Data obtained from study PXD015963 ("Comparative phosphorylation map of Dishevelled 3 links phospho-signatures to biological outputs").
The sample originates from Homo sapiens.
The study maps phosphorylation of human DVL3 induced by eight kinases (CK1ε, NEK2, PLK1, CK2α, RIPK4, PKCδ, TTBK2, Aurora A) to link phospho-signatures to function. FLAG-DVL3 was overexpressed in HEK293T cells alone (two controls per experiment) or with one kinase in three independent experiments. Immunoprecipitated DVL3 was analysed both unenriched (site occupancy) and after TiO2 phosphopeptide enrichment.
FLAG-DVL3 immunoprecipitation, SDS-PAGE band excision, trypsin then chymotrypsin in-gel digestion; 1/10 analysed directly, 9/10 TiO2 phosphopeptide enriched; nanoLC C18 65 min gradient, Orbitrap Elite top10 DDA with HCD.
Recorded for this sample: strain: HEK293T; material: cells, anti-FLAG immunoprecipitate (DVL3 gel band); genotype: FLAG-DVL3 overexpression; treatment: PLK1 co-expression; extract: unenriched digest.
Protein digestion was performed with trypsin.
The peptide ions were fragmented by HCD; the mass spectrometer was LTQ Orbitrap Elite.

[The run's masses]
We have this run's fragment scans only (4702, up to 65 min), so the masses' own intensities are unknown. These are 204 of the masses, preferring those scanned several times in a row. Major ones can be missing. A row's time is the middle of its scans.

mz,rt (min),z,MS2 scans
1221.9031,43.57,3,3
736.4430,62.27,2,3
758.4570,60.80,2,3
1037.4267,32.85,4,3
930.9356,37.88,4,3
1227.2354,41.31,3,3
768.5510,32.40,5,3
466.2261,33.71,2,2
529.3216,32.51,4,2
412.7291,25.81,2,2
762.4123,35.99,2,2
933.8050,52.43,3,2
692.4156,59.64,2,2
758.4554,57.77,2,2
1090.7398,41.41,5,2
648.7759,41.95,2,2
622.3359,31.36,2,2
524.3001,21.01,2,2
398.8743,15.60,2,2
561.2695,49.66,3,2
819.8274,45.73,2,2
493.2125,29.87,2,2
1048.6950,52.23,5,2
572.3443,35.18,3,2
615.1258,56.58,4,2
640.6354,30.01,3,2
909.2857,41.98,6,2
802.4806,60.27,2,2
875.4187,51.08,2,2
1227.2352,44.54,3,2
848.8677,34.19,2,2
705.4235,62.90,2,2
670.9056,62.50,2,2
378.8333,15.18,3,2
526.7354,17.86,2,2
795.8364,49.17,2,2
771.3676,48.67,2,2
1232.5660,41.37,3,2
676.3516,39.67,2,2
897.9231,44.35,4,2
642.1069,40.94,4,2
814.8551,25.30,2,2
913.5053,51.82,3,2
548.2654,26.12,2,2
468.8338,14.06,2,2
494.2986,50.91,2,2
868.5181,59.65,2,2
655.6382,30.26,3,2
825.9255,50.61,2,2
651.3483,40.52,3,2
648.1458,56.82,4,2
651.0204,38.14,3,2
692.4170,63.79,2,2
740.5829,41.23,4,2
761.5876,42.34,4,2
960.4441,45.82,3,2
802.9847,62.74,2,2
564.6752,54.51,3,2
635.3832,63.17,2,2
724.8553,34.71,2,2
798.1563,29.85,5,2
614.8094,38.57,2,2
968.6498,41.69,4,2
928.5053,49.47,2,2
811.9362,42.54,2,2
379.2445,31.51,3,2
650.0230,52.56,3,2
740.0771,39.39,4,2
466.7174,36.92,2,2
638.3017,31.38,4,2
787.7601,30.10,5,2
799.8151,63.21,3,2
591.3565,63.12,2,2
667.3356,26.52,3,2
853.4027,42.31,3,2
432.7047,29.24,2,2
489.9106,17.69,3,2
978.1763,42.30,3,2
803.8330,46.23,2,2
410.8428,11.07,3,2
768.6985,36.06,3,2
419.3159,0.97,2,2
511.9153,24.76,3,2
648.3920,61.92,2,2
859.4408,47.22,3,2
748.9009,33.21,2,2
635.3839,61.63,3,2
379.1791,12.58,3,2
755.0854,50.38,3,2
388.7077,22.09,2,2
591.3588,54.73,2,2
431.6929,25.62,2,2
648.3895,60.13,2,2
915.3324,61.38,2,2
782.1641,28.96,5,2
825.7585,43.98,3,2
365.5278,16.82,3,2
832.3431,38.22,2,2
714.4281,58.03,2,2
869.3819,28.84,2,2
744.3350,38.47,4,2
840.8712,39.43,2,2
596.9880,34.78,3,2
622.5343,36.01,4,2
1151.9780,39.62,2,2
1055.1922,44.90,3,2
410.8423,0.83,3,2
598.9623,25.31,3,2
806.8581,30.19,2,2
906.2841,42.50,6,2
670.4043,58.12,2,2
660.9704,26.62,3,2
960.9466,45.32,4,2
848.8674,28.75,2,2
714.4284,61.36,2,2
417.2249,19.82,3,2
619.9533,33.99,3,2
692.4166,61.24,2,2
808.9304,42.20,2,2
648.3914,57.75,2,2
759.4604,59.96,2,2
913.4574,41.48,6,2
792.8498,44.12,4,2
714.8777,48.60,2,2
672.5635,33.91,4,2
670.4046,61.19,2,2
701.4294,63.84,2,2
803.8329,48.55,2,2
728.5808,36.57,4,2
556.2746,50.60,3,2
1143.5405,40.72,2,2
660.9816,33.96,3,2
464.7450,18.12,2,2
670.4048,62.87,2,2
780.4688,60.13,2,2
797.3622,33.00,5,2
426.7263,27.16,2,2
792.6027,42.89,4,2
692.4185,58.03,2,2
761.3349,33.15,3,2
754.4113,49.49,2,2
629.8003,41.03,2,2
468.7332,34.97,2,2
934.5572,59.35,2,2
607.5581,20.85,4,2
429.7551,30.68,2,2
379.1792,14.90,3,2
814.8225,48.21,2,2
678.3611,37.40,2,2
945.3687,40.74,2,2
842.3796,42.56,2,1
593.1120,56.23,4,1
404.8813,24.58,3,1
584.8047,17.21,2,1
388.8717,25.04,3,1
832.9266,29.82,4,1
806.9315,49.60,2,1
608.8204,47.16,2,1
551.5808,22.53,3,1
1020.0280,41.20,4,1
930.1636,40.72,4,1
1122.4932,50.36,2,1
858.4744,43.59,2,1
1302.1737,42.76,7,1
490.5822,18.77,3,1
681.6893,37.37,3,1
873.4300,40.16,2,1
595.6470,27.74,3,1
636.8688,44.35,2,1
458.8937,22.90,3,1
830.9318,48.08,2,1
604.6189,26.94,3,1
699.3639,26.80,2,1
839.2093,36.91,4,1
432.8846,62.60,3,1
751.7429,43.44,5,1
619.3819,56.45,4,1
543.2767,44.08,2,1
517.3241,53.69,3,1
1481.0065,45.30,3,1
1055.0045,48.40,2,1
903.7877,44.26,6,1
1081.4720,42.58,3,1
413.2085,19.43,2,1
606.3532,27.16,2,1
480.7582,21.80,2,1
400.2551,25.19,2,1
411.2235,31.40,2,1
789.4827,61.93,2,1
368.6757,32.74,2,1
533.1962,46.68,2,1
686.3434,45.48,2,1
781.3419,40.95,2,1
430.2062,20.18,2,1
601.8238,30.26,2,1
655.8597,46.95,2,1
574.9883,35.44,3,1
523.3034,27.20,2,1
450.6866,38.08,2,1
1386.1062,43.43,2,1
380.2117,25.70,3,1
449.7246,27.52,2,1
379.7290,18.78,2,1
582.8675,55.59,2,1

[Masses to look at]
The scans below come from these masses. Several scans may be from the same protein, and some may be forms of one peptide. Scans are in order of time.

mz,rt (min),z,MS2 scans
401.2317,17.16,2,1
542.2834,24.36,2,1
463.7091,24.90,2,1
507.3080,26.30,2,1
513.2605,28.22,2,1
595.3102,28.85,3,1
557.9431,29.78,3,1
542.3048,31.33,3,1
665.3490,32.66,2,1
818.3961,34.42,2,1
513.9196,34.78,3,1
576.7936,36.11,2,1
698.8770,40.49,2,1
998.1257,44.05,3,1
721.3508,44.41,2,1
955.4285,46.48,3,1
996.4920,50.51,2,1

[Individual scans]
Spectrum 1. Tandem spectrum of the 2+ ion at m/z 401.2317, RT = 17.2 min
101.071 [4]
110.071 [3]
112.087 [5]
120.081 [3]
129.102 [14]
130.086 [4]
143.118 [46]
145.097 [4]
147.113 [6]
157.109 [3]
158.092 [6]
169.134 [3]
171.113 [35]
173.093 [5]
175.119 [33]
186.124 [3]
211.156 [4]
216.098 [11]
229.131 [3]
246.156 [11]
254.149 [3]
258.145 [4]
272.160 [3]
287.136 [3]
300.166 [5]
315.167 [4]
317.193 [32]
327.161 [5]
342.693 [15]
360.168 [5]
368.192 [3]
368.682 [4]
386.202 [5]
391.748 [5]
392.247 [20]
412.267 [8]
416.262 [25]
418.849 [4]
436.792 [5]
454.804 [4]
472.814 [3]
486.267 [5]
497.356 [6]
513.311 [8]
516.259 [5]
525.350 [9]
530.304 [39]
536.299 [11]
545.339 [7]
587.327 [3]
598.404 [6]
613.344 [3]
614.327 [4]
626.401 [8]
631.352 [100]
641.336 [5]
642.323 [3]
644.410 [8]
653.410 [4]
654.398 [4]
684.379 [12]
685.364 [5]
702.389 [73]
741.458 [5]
Peaks accounted for: y6 at 631.352; y7 at 702.389; a2 at 143.118; y5 at 530.304; b2 at 171.113; y1 at 175.119; y3 at 317.193; y4 at 416.262; y7-H2O(2+) at 342.693; y7-H2O at 684.379; y2 at 246.156; internal TN at 216.098; y1-NH3 at 158.092; internal AT at 173.093; y3-NH3 at 300.166; b4 at 386.202; imm(R-NH3) at 112.087; y7-NH3 at 685.364; internal TNV at 315.167; y6-NH3 at 614.327; internal AT-CO at 145.097; y6-H2O at 613.344; b3 at 272.160; b3-H2O at 254.149; y1-H2O at 157.109; internal ATN at 287.136; b4-H2O at 368.192; y2-NH3 at 229.131
Candidate: VATNVAAR
Conf.: 99%
Other possibilities: none

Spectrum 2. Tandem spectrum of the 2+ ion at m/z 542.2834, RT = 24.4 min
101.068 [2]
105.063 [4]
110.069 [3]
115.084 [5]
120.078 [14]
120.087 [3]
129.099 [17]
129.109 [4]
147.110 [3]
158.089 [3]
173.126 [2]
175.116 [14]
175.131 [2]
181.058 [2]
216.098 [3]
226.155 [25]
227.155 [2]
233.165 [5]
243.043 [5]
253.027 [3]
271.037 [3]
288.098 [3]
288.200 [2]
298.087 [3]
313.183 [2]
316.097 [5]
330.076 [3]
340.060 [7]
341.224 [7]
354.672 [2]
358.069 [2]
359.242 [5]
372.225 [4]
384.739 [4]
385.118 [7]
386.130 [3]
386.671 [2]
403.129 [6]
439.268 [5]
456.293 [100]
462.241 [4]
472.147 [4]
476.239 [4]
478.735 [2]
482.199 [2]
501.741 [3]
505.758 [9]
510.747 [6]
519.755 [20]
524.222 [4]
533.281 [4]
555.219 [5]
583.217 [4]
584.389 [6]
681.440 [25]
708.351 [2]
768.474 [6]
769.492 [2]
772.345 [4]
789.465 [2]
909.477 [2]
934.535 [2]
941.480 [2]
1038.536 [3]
Peaks accounted for: y4 at 456.293; internal PK at 226.155; y6 at 681.440; y1 at 175.116; b3-H2O at 385.118; y6(2+) at 341.224; b3 at 403.129; y7 at 768.474; y5 at 584.389; y3 at 359.242; b2 at 316.097; y4-NH3 at 439.268; precursor-H2O(2+) at 533.281; y7(2+) at 384.739; b2-H2O at 298.087; a2 at 288.098; y2 at 288.200
Candidate: C[+125.0477]SSPKPALR
Conf.: 90%
Other possibilities: none

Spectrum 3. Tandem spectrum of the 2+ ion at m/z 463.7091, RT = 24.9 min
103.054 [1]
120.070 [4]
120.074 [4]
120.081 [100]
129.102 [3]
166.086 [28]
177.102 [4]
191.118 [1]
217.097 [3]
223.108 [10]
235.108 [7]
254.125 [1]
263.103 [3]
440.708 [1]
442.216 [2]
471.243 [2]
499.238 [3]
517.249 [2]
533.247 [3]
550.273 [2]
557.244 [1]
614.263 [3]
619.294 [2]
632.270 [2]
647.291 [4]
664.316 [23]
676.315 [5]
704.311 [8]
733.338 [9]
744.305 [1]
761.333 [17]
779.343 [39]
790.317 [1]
Peaks accounted for: imm(F) at 120.081; y8 at 779.343; y1 at 166.086; y7 at 664.316; b8 at 761.333; y2 at 223.108; a8 at 733.338; b7 at 704.311; a2 at 235.108; a7 at 676.315; b6 at 647.291; b2 at 263.103; b4 at 533.247; y6 at 550.273; a6 at 619.294; b8-NH3 at 744.305
Candidate: FDNRGGGGF
Conf.: 99%
Other possibilities: none

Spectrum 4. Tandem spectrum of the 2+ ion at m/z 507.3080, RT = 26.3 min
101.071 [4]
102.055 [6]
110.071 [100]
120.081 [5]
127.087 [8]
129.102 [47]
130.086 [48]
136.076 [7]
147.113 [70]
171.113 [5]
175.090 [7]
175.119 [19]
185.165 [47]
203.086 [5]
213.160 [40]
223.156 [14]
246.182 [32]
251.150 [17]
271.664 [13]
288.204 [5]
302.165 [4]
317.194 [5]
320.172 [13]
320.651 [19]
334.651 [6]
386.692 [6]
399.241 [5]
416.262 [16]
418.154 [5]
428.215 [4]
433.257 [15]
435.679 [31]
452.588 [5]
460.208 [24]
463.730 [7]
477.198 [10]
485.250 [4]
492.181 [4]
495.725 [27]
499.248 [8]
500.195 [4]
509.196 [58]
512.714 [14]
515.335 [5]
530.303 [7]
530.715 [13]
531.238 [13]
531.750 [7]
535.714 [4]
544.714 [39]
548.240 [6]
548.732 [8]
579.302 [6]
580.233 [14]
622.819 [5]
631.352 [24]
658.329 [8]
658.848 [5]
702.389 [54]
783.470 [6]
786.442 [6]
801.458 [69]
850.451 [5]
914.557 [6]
Against scan 1, this peptide measures about 212.15 Da heavier. The peaks in common include scan 1's y1, y3, y4, y5, y6 and y7.
Peaks accounted for: y8 at 801.458; y7 at 702.389; a2 at 185.165; b2 at 213.160; y6 at 631.352; y1 at 175.119; y4 at 416.262; y5 at 530.303; y3 at 317.194
Candidate: VLVATNVAAR
Conf.: 99%
Other possibilities: none

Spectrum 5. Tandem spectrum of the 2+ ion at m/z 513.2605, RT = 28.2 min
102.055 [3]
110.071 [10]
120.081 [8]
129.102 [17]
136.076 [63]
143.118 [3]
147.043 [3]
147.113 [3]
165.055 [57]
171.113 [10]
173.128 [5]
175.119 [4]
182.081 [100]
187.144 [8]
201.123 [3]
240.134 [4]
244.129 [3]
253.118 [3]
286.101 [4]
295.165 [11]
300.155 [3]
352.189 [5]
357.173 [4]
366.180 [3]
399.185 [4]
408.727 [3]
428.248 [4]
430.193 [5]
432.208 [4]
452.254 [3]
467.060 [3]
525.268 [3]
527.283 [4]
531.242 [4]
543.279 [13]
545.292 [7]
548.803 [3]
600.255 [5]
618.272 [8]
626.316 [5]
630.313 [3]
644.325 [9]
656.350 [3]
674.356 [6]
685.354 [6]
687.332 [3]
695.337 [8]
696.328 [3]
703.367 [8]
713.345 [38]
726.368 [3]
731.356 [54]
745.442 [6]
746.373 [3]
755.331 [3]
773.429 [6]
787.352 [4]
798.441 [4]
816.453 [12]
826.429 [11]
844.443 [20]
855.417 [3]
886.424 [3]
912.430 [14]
Peaks accounted for: y1 at 182.081; imm(Y) at 136.076; b7 at 731.356; b7-H2O at 713.345; b8 at 844.443; y8 at 912.430; b5 at 543.279; y2 at 295.165; b8-H2O at 826.429; b2 at 171.113; b6 at 644.325; internal SL-CO at 173.128; internal GEKD at 430.193; b6-H2O at 626.316; b4 at 428.248; b7-H2O(2+) at 357.173; internal KDTS at 432.208; internal KD at 244.129; b7(2+) at 366.180; imm(E) at 102.055; a2 at 143.118; b5-H2O at 525.268; y7 at 855.417; y6 at 726.368; b3 at 300.155; internal SL at 201.123
Candidate: LGEKDTSLY
Conf.: 99%
Other possibilities: none

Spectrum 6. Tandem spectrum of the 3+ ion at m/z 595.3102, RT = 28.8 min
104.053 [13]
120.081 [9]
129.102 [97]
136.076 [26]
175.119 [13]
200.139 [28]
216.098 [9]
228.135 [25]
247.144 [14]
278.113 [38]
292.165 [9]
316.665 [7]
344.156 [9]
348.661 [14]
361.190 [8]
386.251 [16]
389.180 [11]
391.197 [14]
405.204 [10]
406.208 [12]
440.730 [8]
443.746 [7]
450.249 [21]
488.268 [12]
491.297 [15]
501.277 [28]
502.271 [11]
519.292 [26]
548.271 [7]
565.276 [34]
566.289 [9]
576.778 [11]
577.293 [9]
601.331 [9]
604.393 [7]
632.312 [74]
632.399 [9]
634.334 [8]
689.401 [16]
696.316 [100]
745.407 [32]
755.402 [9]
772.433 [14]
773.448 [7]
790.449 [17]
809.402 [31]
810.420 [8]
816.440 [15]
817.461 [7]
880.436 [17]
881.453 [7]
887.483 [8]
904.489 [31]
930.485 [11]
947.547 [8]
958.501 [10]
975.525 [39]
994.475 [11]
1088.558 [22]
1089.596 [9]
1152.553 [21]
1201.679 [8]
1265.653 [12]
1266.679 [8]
Peaks accounted for: y5 at 696.316; b9 at 975.525; internal YN at 278.113; y4 at 565.276; y6-CH4SO at 745.407; b8 at 904.489; y6 at 809.402; internal NI-CO at 200.139; b4-H2O at 501.277; b4 at 519.292; imm(Y) at 136.076; internal NI at 228.135; y10-CH4SO at 1088.558; y10 at 1152.553; y3 at 450.249; b7 at 790.449; y7 at 880.436; y3-CH4SO at 386.251; b6 at 689.401; y7-CH4SO at 816.440; a4 at 491.297; y5(2+) at 348.661; b7-H2O at 772.433; internal YNI at 391.197; imm(M) at 104.053; y1 at 175.119; b9(2+) at 488.268; b3 at 406.208; b4-NH3 at 502.271; y8-CH4SO at 930.485; y10(2+) at 576.778; b3-NH3 at 389.180; y8 at 994.475; b9-NH3 at 958.501; y6(2+) at 405.204; b2 at 292.165; internal GTNA at 344.156; b11-H2O(2+) at 601.331; internal TN at 216.098; y9(2+) at 548.271; b8-H2O(2+) at 443.746; y5-CH4SO(2+) at 316.665
Candidate: KYNILGTNAIMDKM(ox)R
Conf.: 99%
Other possibilities: none

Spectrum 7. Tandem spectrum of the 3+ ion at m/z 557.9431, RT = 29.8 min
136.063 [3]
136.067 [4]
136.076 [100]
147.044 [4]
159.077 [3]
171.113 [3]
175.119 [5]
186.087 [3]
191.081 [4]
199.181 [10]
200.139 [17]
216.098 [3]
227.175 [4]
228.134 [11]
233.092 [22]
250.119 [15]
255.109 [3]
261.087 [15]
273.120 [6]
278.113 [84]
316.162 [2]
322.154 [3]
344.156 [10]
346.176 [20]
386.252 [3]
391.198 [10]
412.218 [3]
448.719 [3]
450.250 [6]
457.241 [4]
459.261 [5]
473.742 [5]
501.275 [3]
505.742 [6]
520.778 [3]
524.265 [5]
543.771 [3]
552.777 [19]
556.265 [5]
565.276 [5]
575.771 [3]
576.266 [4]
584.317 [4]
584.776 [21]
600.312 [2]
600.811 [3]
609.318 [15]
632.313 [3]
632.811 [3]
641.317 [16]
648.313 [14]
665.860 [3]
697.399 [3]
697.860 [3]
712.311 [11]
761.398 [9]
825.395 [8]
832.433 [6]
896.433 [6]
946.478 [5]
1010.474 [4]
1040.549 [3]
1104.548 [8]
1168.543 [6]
Against scan 6, this peptide measures about 112.10 Da lighter. The peaks in common include scan 6's y1, y3 and y4.
Peaks accounted for: imm(Y) at 136.076; b2 at 278.113; y10(2+) at 584.776; y10-CH4SO(2+) at 552.777; internal NI-CO at 200.139; y11(2+) at 641.317; y11-CH4SO(2+) at 609.318; b2-NH3 at 261.087; a2 at 250.119; y5-CH4SO at 648.313; y5 at 712.311; internal NI at 228.134; internal IL-CO at 199.181; internal GTNA at 344.156; b3 at 391.198; y6-CH4SO at 761.398; y6 at 825.395; y10-CH4SO at 1104.548; y8(2+) at 505.742; y7-CH4SO at 832.433; y7 at 896.433; internal GTN at 273.120; y3 at 450.250; y10 at 1168.543; y9(2+) at 556.265; y4 at 565.276; y9-CH4SO(2+) at 524.265; y8-CH4SO at 946.478; y8-CH4SO(2+) at 473.742; y1 at 175.119; internal IL at 227.175; y8 at 1010.474; y10-NH3(2+) at 576.266; y11-NH3(2+) at 632.811; y12-CH4SO(2+) at 665.860; y12(2+) at 697.860; internal GTN-H2O at 255.109; y2 at 322.154; y11-H2O(2+) at 632.313; internal GT at 159.077; y10-H2O(2+) at 575.771; y3-CH4SO at 386.252; y7(2+) at 448.719; y4-CH4SO at 501.275; internal LG at 171.113; internal NA at 186.087; internal TN at 216.098
Candidate: YNILGTNAIM(ox)DKM(ox)R
Conf.: 99%
Other possibilities: none

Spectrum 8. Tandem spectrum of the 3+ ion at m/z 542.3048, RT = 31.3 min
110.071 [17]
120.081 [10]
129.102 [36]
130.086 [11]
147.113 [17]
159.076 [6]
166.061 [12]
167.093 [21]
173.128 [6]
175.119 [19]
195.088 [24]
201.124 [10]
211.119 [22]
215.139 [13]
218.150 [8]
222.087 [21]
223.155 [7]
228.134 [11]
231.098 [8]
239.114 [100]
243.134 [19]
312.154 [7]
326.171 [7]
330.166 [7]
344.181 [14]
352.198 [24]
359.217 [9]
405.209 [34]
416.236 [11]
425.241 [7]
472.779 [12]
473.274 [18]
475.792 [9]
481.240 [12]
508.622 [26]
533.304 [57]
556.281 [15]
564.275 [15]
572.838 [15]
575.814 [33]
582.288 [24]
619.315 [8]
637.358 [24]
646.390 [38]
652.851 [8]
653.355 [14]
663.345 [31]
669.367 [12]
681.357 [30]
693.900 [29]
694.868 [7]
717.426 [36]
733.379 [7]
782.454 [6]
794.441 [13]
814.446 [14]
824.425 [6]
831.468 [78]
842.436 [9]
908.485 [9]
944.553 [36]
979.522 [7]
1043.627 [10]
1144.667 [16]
Peaks accounted for: b2 at 239.114; y7 at 831.468; y4 at 533.304; y5 at 646.390; y8 at 944.553; y6 at 717.426; y3 at 405.209; b6-H2O at 663.345; b6 at 681.357; y12(2+) at 693.900; y13(3+) at 508.622; y11(2+) at 637.358; b3 at 352.198; b5 at 582.288; a2 at 211.119; y1 at 175.119; internal IE at 243.134; imm(H) at 110.071; y10 at 1144.667; b5-H2O at 564.275; y10(2+) at 572.838; internal IET at 344.181; y7-NH3 at 814.446; b7 at 794.441; internal IE-CO at 215.139; b4 at 481.240; y8(2+) at 472.779; internal IN at 228.134; y7(2+) at 416.236; y9 at 1043.627; internal TV at 201.124; y6(2+) at 359.217; b8 at 908.485; internal ET at 231.098; b9 at 979.522; internal ETV-H2O at 312.154; internal ETV at 330.166; y11(3+) at 425.241; internal IET-H2O at 326.171; internal TV-CO at 173.128
Candidate: THIETVINALKTER
Conf.: 99%
Other possibilities: none

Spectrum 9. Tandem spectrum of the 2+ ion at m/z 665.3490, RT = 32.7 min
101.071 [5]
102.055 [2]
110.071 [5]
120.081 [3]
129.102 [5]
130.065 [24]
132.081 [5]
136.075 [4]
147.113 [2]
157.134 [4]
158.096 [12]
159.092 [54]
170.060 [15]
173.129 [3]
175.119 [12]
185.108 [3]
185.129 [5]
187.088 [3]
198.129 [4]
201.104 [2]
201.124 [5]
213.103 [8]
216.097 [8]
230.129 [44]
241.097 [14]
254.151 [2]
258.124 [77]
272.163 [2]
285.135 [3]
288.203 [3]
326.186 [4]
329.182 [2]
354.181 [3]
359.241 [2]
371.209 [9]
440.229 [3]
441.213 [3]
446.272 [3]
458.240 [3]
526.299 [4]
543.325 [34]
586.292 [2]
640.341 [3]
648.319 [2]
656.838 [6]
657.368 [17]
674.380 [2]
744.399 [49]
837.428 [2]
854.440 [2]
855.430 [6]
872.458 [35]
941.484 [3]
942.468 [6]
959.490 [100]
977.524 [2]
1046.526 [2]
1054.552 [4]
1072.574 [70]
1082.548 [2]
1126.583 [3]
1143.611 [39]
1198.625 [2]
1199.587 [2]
Peaks accounted for: y9 at 959.490; b2 at 258.124; y10 at 1072.574; imm(W) at 159.092; y7 at 744.399; a2 at 230.129; y11 at 1143.611; y8 at 872.458; y5 at 543.325; y6 at 657.368; y1 at 175.119; b3 at 371.209; internal SQ at 216.097; y8-NH3 at 855.430; precursor-NH3(2+) at 656.838; y9-NH3 at 942.468; internal LS at 201.124; internal AL at 185.129; imm(Q) at 101.071; y5-NH3 at 526.299; internal AL-CO at 157.134; b4-H2O at 440.229; b4 at 458.240; y9-H2O at 941.484; y4 at 446.272; y2 at 288.203; y11-NH3 at 1126.583; internal LS-CO at 173.129; y6-NH3 at 640.341; internal LSQ at 329.182; y3 at 359.241; internal ALS at 272.163; b5 at 586.292; y8-H2O at 854.440; internal ALS-H2O at 254.151
Candidate: WALSQSNPSALR
Conf.: 99%
Other possibilities: none

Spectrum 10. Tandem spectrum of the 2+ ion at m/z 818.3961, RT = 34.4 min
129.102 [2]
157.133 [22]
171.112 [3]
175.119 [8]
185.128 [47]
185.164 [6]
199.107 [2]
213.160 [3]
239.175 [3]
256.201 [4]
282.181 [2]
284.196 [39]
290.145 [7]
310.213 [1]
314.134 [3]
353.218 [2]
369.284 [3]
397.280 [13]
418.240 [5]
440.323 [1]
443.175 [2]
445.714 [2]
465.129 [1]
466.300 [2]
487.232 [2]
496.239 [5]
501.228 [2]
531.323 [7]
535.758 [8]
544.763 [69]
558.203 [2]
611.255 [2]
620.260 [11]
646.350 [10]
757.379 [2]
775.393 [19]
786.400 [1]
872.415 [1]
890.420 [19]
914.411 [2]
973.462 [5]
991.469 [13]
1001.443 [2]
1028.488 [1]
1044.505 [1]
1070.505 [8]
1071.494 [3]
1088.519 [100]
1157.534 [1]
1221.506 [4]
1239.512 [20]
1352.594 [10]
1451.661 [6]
Peaks accounted for: y9 at 1088.519; y9(2+) at 544.763; b2 at 185.128; b3 at 284.196; a2 at 157.133; y10 at 1239.512; y7 at 890.420; y6 at 775.393; b4 at 397.280; y8 at 991.469; y10(2+) at 620.260; y11 at 1352.594; y5 at 646.350; y9-H2O at 1070.505; y1 at 175.119; y9-H2O(2+) at 535.758; y2 at 290.145; y4 at 531.323; internal IV-CO at 185.164; y12 at 1451.661; y3 at 418.240; y8(2+) at 496.239; y8-H2O at 973.462; y10-H2O at 1221.506; a3 at 256.201; internal IV at 213.160; y9-NH3 at 1071.494; internal PT-CO at 171.112; internal PTD at 314.134; a4 at 369.284; internal PT at 199.107; y10-H2O(2+) at 611.255; y7(2+) at 445.714; internal PTDED at 558.203; y8-H2O(2+) at 487.232; y6-H2O at 757.379; internal PTDE at 443.175; y7-H2O at 872.415; internal C[+47.9847]PTD at 465.129
Candidate: AIVIC[+47.9847]PTDEDLKDR
Conf.: 40%
Other possibilities: none

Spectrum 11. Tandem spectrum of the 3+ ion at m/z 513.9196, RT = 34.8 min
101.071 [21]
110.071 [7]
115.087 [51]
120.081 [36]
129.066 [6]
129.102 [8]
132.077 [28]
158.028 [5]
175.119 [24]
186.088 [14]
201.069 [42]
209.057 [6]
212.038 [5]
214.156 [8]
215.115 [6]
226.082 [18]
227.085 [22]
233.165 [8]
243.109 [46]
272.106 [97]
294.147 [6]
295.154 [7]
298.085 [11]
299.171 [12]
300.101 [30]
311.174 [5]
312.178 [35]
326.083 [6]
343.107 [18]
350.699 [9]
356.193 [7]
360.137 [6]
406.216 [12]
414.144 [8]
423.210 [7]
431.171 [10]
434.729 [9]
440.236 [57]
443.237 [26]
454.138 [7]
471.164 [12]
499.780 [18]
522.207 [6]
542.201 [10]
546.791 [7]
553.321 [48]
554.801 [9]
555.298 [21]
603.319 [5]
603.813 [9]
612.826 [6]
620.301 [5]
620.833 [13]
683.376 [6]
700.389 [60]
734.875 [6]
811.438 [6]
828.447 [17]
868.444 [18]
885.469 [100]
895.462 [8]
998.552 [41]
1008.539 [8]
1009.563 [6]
Peaks accounted for: y7 at 885.469; a2 at 272.106; y5 at 700.389; y3 at 440.236; y4 at 553.321; internal NQ at 243.109; y8 at 998.552; imm(F) at 120.081; y2 at 312.178; b2 at 300.101; y7(2+) at 443.237; y1 at 175.119; imm(Q) at 101.071; y9-NH3(2+) at 555.298; y7-NH3 at 868.444; y8(2+) at 499.780; internal C[+125.0477]N at 343.107; y6 at 828.447; internal GQ at 186.088; y10(2+) at 620.833; internal C[+125.0477]NQ at 471.164; y6-NH3(2+) at 406.216; internal QLG at 299.171; b4 at 542.201; y5(2+) at 350.699; y7-NH3(2+) at 434.729; b3 at 414.144; y3-NH3 at 423.210; imm(H) at 110.071; internal NQL at 356.193; y2-NH3 at 295.154; internal NQ-CO at 215.115
Candidate: AC[+125.0477]NQLGQFLQHR
Conf.: 90%
Other possibilities: none

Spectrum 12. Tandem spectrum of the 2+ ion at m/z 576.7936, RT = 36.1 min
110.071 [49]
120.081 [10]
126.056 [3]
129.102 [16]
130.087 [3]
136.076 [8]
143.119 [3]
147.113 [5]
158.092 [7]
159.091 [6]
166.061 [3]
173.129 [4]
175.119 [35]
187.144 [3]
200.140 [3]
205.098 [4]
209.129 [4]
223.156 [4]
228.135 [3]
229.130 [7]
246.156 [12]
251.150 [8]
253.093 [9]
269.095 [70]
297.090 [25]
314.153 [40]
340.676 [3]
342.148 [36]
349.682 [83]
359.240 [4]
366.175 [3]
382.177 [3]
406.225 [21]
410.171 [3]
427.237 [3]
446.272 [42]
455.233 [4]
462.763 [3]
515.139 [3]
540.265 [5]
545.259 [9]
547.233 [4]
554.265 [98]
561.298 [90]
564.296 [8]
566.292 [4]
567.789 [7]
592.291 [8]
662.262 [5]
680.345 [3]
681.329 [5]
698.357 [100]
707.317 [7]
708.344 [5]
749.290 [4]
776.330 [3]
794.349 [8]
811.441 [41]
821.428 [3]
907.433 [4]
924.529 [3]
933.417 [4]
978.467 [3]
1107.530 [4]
Peaks accounted for: y6 at 698.357; y5 at 561.298; y6(2+) at 349.682; imm(H) at 110.071; y4 at 446.272; y7 at 811.441; a2 at 314.153; b2 at 342.148; y1 at 175.119; y7(2+) at 406.225; y2 at 246.156; internal HD at 253.093; internal LH at 251.150; a4 at 564.296; b6 at 794.349; b4 at 592.291; y1-NH3 at 158.092; y2-NH3 at 229.130; precursor-H2O(2+) at 567.789; b5 at 707.317; y6-NH3 at 681.329; y3 at 359.240; internal LH-CO at 223.156; b7 at 907.433; b3 at 455.233; y6-H2O at 680.345; a3 at 427.237; y6-H2O(2+) at 340.676; b8 at 978.467; internal LHD at 366.175; y8 at 924.529; y8(2+) at 462.763
Candidate: C[+125.0477]LLHDSIAR
Conf.: 90%
Other possibilities: none

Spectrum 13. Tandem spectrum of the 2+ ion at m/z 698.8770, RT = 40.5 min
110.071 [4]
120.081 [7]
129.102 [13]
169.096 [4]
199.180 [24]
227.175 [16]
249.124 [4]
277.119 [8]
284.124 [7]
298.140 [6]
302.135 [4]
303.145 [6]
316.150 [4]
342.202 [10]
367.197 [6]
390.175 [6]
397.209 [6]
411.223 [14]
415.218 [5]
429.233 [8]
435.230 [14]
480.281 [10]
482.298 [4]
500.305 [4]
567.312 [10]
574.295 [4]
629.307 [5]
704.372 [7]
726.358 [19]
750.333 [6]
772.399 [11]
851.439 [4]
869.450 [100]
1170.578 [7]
Peaks accounted for: y8 at 869.450; a2 at 199.180; b2 at 227.175; b4-H2O at 411.223; y8(2+) at 435.230; y7 at 772.399; internal PPTAI at 480.281; internal PPTAIS at 567.312; b3 at 342.202; b4 at 429.233; internal DSV-H2O at 284.124; imm(F) at 120.081; y11 at 1170.578; y3 at 390.175; internal LDS-H2O at 298.140; internal PPTA at 367.197; y2 at 303.145; internal LDSV at 415.218; internal DSV at 302.135; internal LDS at 316.150; y8-H2O at 851.439; y5 at 574.295; imm(H) at 110.071
Candidate: LLDSVPPTAISHF
Conf.: 99%
Other possibilities: none

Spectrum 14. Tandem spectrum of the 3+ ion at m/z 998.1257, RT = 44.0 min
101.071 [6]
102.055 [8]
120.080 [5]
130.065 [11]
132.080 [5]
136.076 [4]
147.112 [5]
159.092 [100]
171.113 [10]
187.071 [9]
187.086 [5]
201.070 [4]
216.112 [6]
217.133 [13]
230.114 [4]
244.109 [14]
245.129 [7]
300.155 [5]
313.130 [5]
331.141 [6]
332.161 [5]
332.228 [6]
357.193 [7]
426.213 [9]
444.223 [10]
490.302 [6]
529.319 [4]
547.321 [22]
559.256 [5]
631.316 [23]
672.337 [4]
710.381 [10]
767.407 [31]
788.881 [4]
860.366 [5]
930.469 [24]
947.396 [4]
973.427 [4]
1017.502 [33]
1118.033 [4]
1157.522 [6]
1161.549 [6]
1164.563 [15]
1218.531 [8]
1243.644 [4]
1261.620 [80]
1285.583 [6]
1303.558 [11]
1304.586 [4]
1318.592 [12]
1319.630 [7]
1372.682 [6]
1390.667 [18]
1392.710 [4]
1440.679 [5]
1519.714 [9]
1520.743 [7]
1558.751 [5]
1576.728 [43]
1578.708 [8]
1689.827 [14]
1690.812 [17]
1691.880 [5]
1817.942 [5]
Peaks accounted for: imm(W) at 159.092; y12 at 1261.620; y15 at 1576.728; y10 at 1017.502; y8 at 767.407; y9 at 930.469; y12(2+) at 631.316; y6 at 547.321; y13 at 1390.667; y11 at 1164.563; internal GW at 244.109; y16 at 1689.827; internal PF-CO at 217.133; y24(2+) at 1318.592; b11 at 1303.558; b2 at 171.113; b4 at 444.223; y7 at 710.381; internal GE at 187.071; y14 at 1519.714; b4-H2O at 426.213; imm(E) at 102.055; y22(2+) at 1218.531; b3 at 357.193; internal PF at 245.129; y3 at 332.228; imm(Q) at 101.071; internal GW-CO at 216.112; internal GWS at 331.141; y5 at 490.302; internal PFS at 332.161; internal GWS-H2O at 313.130; imm(F) at 120.080; y1 at 147.112; internal LGE at 300.155; internal TQ at 230.114; imm(Y) at 136.076; b6 at 672.337; y6-H2O at 529.319; y15(2+) at 788.881
Candidate: IGWSLDSC[+125.0477]STQLGEEPFSYGYGGTGKK
Conf.: 90%
Other possibilities: none

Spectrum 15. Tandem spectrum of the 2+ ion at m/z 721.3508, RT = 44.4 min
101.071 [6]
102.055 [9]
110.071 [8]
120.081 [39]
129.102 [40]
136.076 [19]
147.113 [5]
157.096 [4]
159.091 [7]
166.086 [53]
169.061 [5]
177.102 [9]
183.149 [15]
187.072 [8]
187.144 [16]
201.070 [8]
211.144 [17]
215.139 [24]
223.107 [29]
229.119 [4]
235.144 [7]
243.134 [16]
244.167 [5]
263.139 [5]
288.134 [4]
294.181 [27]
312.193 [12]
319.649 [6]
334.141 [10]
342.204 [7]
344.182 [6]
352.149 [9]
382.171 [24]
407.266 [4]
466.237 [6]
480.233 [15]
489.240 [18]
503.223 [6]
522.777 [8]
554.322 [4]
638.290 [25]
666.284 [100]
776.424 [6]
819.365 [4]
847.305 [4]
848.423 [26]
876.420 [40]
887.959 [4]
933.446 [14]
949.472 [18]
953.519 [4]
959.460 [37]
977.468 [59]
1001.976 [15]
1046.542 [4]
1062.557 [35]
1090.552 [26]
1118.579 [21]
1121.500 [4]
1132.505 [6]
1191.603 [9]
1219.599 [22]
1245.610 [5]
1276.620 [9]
Peaks accounted for: b6 at 666.284; b9 at 977.468; y1 at 166.086; b8 at 876.420; imm(F) at 120.081; b9-H2O at 959.460; a10 at 1062.557; y2 at 223.107; internal PLT-H2O at 294.181; a8 at 848.423; b10 at 1090.552; a6 at 638.290; internal LT at 215.139; b7(2+) at 382.171; b11 at 1219.599; imm(Y) at 136.076; a9 at 949.472; b9(2+) at 489.240; internal PL at 211.144; internal IE at 243.134; internal LT-CO at 187.144; b9-H2O(2+) at 480.233; internal PL-CO at 183.149; internal PLT at 312.193; y3-H2O at 334.141; b12 at 1276.620; imm(E) at 102.055; y3 at 352.149; a11 at 1191.603; internal EG at 187.072; b5 at 503.223; internal TIE at 344.182; y7 at 776.424; internal EG-H2O at 169.061; internal PLTIE at 554.322
Candidate: DRSSGYPLTIEGF
Conf.: 99%
Other possibilities: none

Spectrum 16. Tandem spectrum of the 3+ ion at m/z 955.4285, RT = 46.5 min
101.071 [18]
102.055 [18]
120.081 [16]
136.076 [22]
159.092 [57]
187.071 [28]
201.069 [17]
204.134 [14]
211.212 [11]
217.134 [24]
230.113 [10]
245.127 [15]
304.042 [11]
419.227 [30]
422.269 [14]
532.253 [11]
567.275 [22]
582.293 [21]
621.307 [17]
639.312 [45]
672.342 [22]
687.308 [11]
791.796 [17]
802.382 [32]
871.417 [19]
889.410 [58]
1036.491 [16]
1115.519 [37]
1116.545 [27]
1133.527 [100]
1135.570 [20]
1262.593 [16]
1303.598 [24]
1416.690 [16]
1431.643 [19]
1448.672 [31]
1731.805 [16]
Relative to scan 14, the neutral mass is about 128.09 Da lighter. Shared peaks include scan 14's b6. Shifted by that mass: scan 14's y3 to 204.134 (y2 here), y6 to 419.227 (y5 here), y7 to 582.293 (y6 here), y8 to 639.312 (y7 here), y9 to 802.382 (y8 here).
Peaks accounted for: y11 at 1133.527; y9 at 889.410; imm(W) at 159.092; y7 at 639.312; y11-H2O at 1115.519; y8 at 802.382; y14 at 1448.672; y5 at 419.227; internal GE at 187.071; b11 at 1303.598; b6 at 672.342; y11(2+) at 567.275; imm(Y) at 136.076; y6 at 582.293; y14-NH3 at 1431.643; y9-H2O at 871.417; imm(E) at 102.055; imm(Q) at 101.071; y7-H2O at 621.307; y12 at 1262.593; imm(F) at 120.081; y10 at 1036.491; y2 at 204.134; y13-H2O(2+) at 687.308
Candidate: IGWSLDSC[+125.0477]STQLGEEPFSYGYGGTGK
Conf.: 90%
Other possibilities: none

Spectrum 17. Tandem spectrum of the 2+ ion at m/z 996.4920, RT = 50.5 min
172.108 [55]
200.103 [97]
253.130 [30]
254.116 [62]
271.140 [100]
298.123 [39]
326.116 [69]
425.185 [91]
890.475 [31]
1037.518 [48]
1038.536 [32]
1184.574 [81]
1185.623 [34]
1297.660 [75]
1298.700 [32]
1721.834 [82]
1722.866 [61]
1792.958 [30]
Peaks accounted for: b3 at 271.140; b2 at 200.103; internal PC[+125.0477]V at 425.185; y14 at 1721.834; y10 at 1184.574; y11 at 1297.660; internal PC[+125.0477] at 326.116; b3-NH3 at 254.116; a2 at 172.108; y9 at 1037.518; internal PC[+125.0477]-CO at 298.123; b3-H2O at 253.130
Candidate: QAAPC[+125.0477]VLFFDELDSIAK
Conf.: 90%
Other possibilities: none

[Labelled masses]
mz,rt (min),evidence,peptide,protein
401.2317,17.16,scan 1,VATNVAAR,DDX21 (or a close relative)
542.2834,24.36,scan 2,C[+125.0477]SSPKPALR,COPG2
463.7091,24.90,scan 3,FDNRGGGGF,HNRNPUL1
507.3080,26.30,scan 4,VLVATNVAAR,DDX21 (or a close relative)
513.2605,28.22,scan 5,LGEKDTSLY,PSMD2
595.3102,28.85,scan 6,KYNILGTNAIMDKM(ox)R,HNRNPUL1
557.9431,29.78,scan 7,YNILGTNAIM(ox)DKM(ox)R,HNRNPUL1
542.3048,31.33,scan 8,THIETVINALKTER,AP2A2
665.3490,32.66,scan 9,WALSQSNPSALR,VCP
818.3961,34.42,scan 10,AIVIC[+47.9847]PTDEDLKDR (only a guess),"HNRNPUL1, if the peptide is right"
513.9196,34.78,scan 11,AC[+125.0477]NQLGQFLQHR,AP2A2 (or a close relative)
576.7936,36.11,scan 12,C[+125.0477]LLHDSIAR,GTF3C4
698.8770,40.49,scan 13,LLDSVPPTAISHF,DDX21
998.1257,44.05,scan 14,IGWSLDSC[+125.0477]STQLGEEPFSYGYGGTGKK,HNRNPUL1
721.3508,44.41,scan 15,DRSSGYPLTIEGF,HNRNPUL1
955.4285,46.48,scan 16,IGWSLDSC[+125.0477]STQLGEEPFSYGYGGTGK,HNRNPUL1
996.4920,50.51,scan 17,QAAPC[+125.0477]VLFFDELDSIAK,VCP

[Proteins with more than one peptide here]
- Scans 1, 4 and 13: 3 peptides of Nucleolar RNA helicase 2 (DDX21, Q9NR30). These scans cover residues 490-499 and 582-594 of its 783 residues. 2 of the peptides could also come from a close relative.
- Scans 3, 6, 7, 14, 15 and 16: 6 peptides of Heterogeneous nuclear ribonucleoprotein U-like protein 1 (HNRNPUL1, Q9BUJ2). These scans cover residues 227-239, 284-310, 449-463 and 609-617 of its 856 residues. Scan 10 may belong here too.
- Scans 8 and 11: 2 peptides of AP-2 complex subunit alpha-2 (AP2A2, O94973). These scans cover residues 329-340 and 367-380 of its 939 residues. 1 of the peptides could also come from a close relative.
- Scans 9 and 17: 2 peptides of Transitional endoplasmic reticulum ATPase (VCP, P55072). These scans cover residues 454-465 and 568-584 of its 806 residues.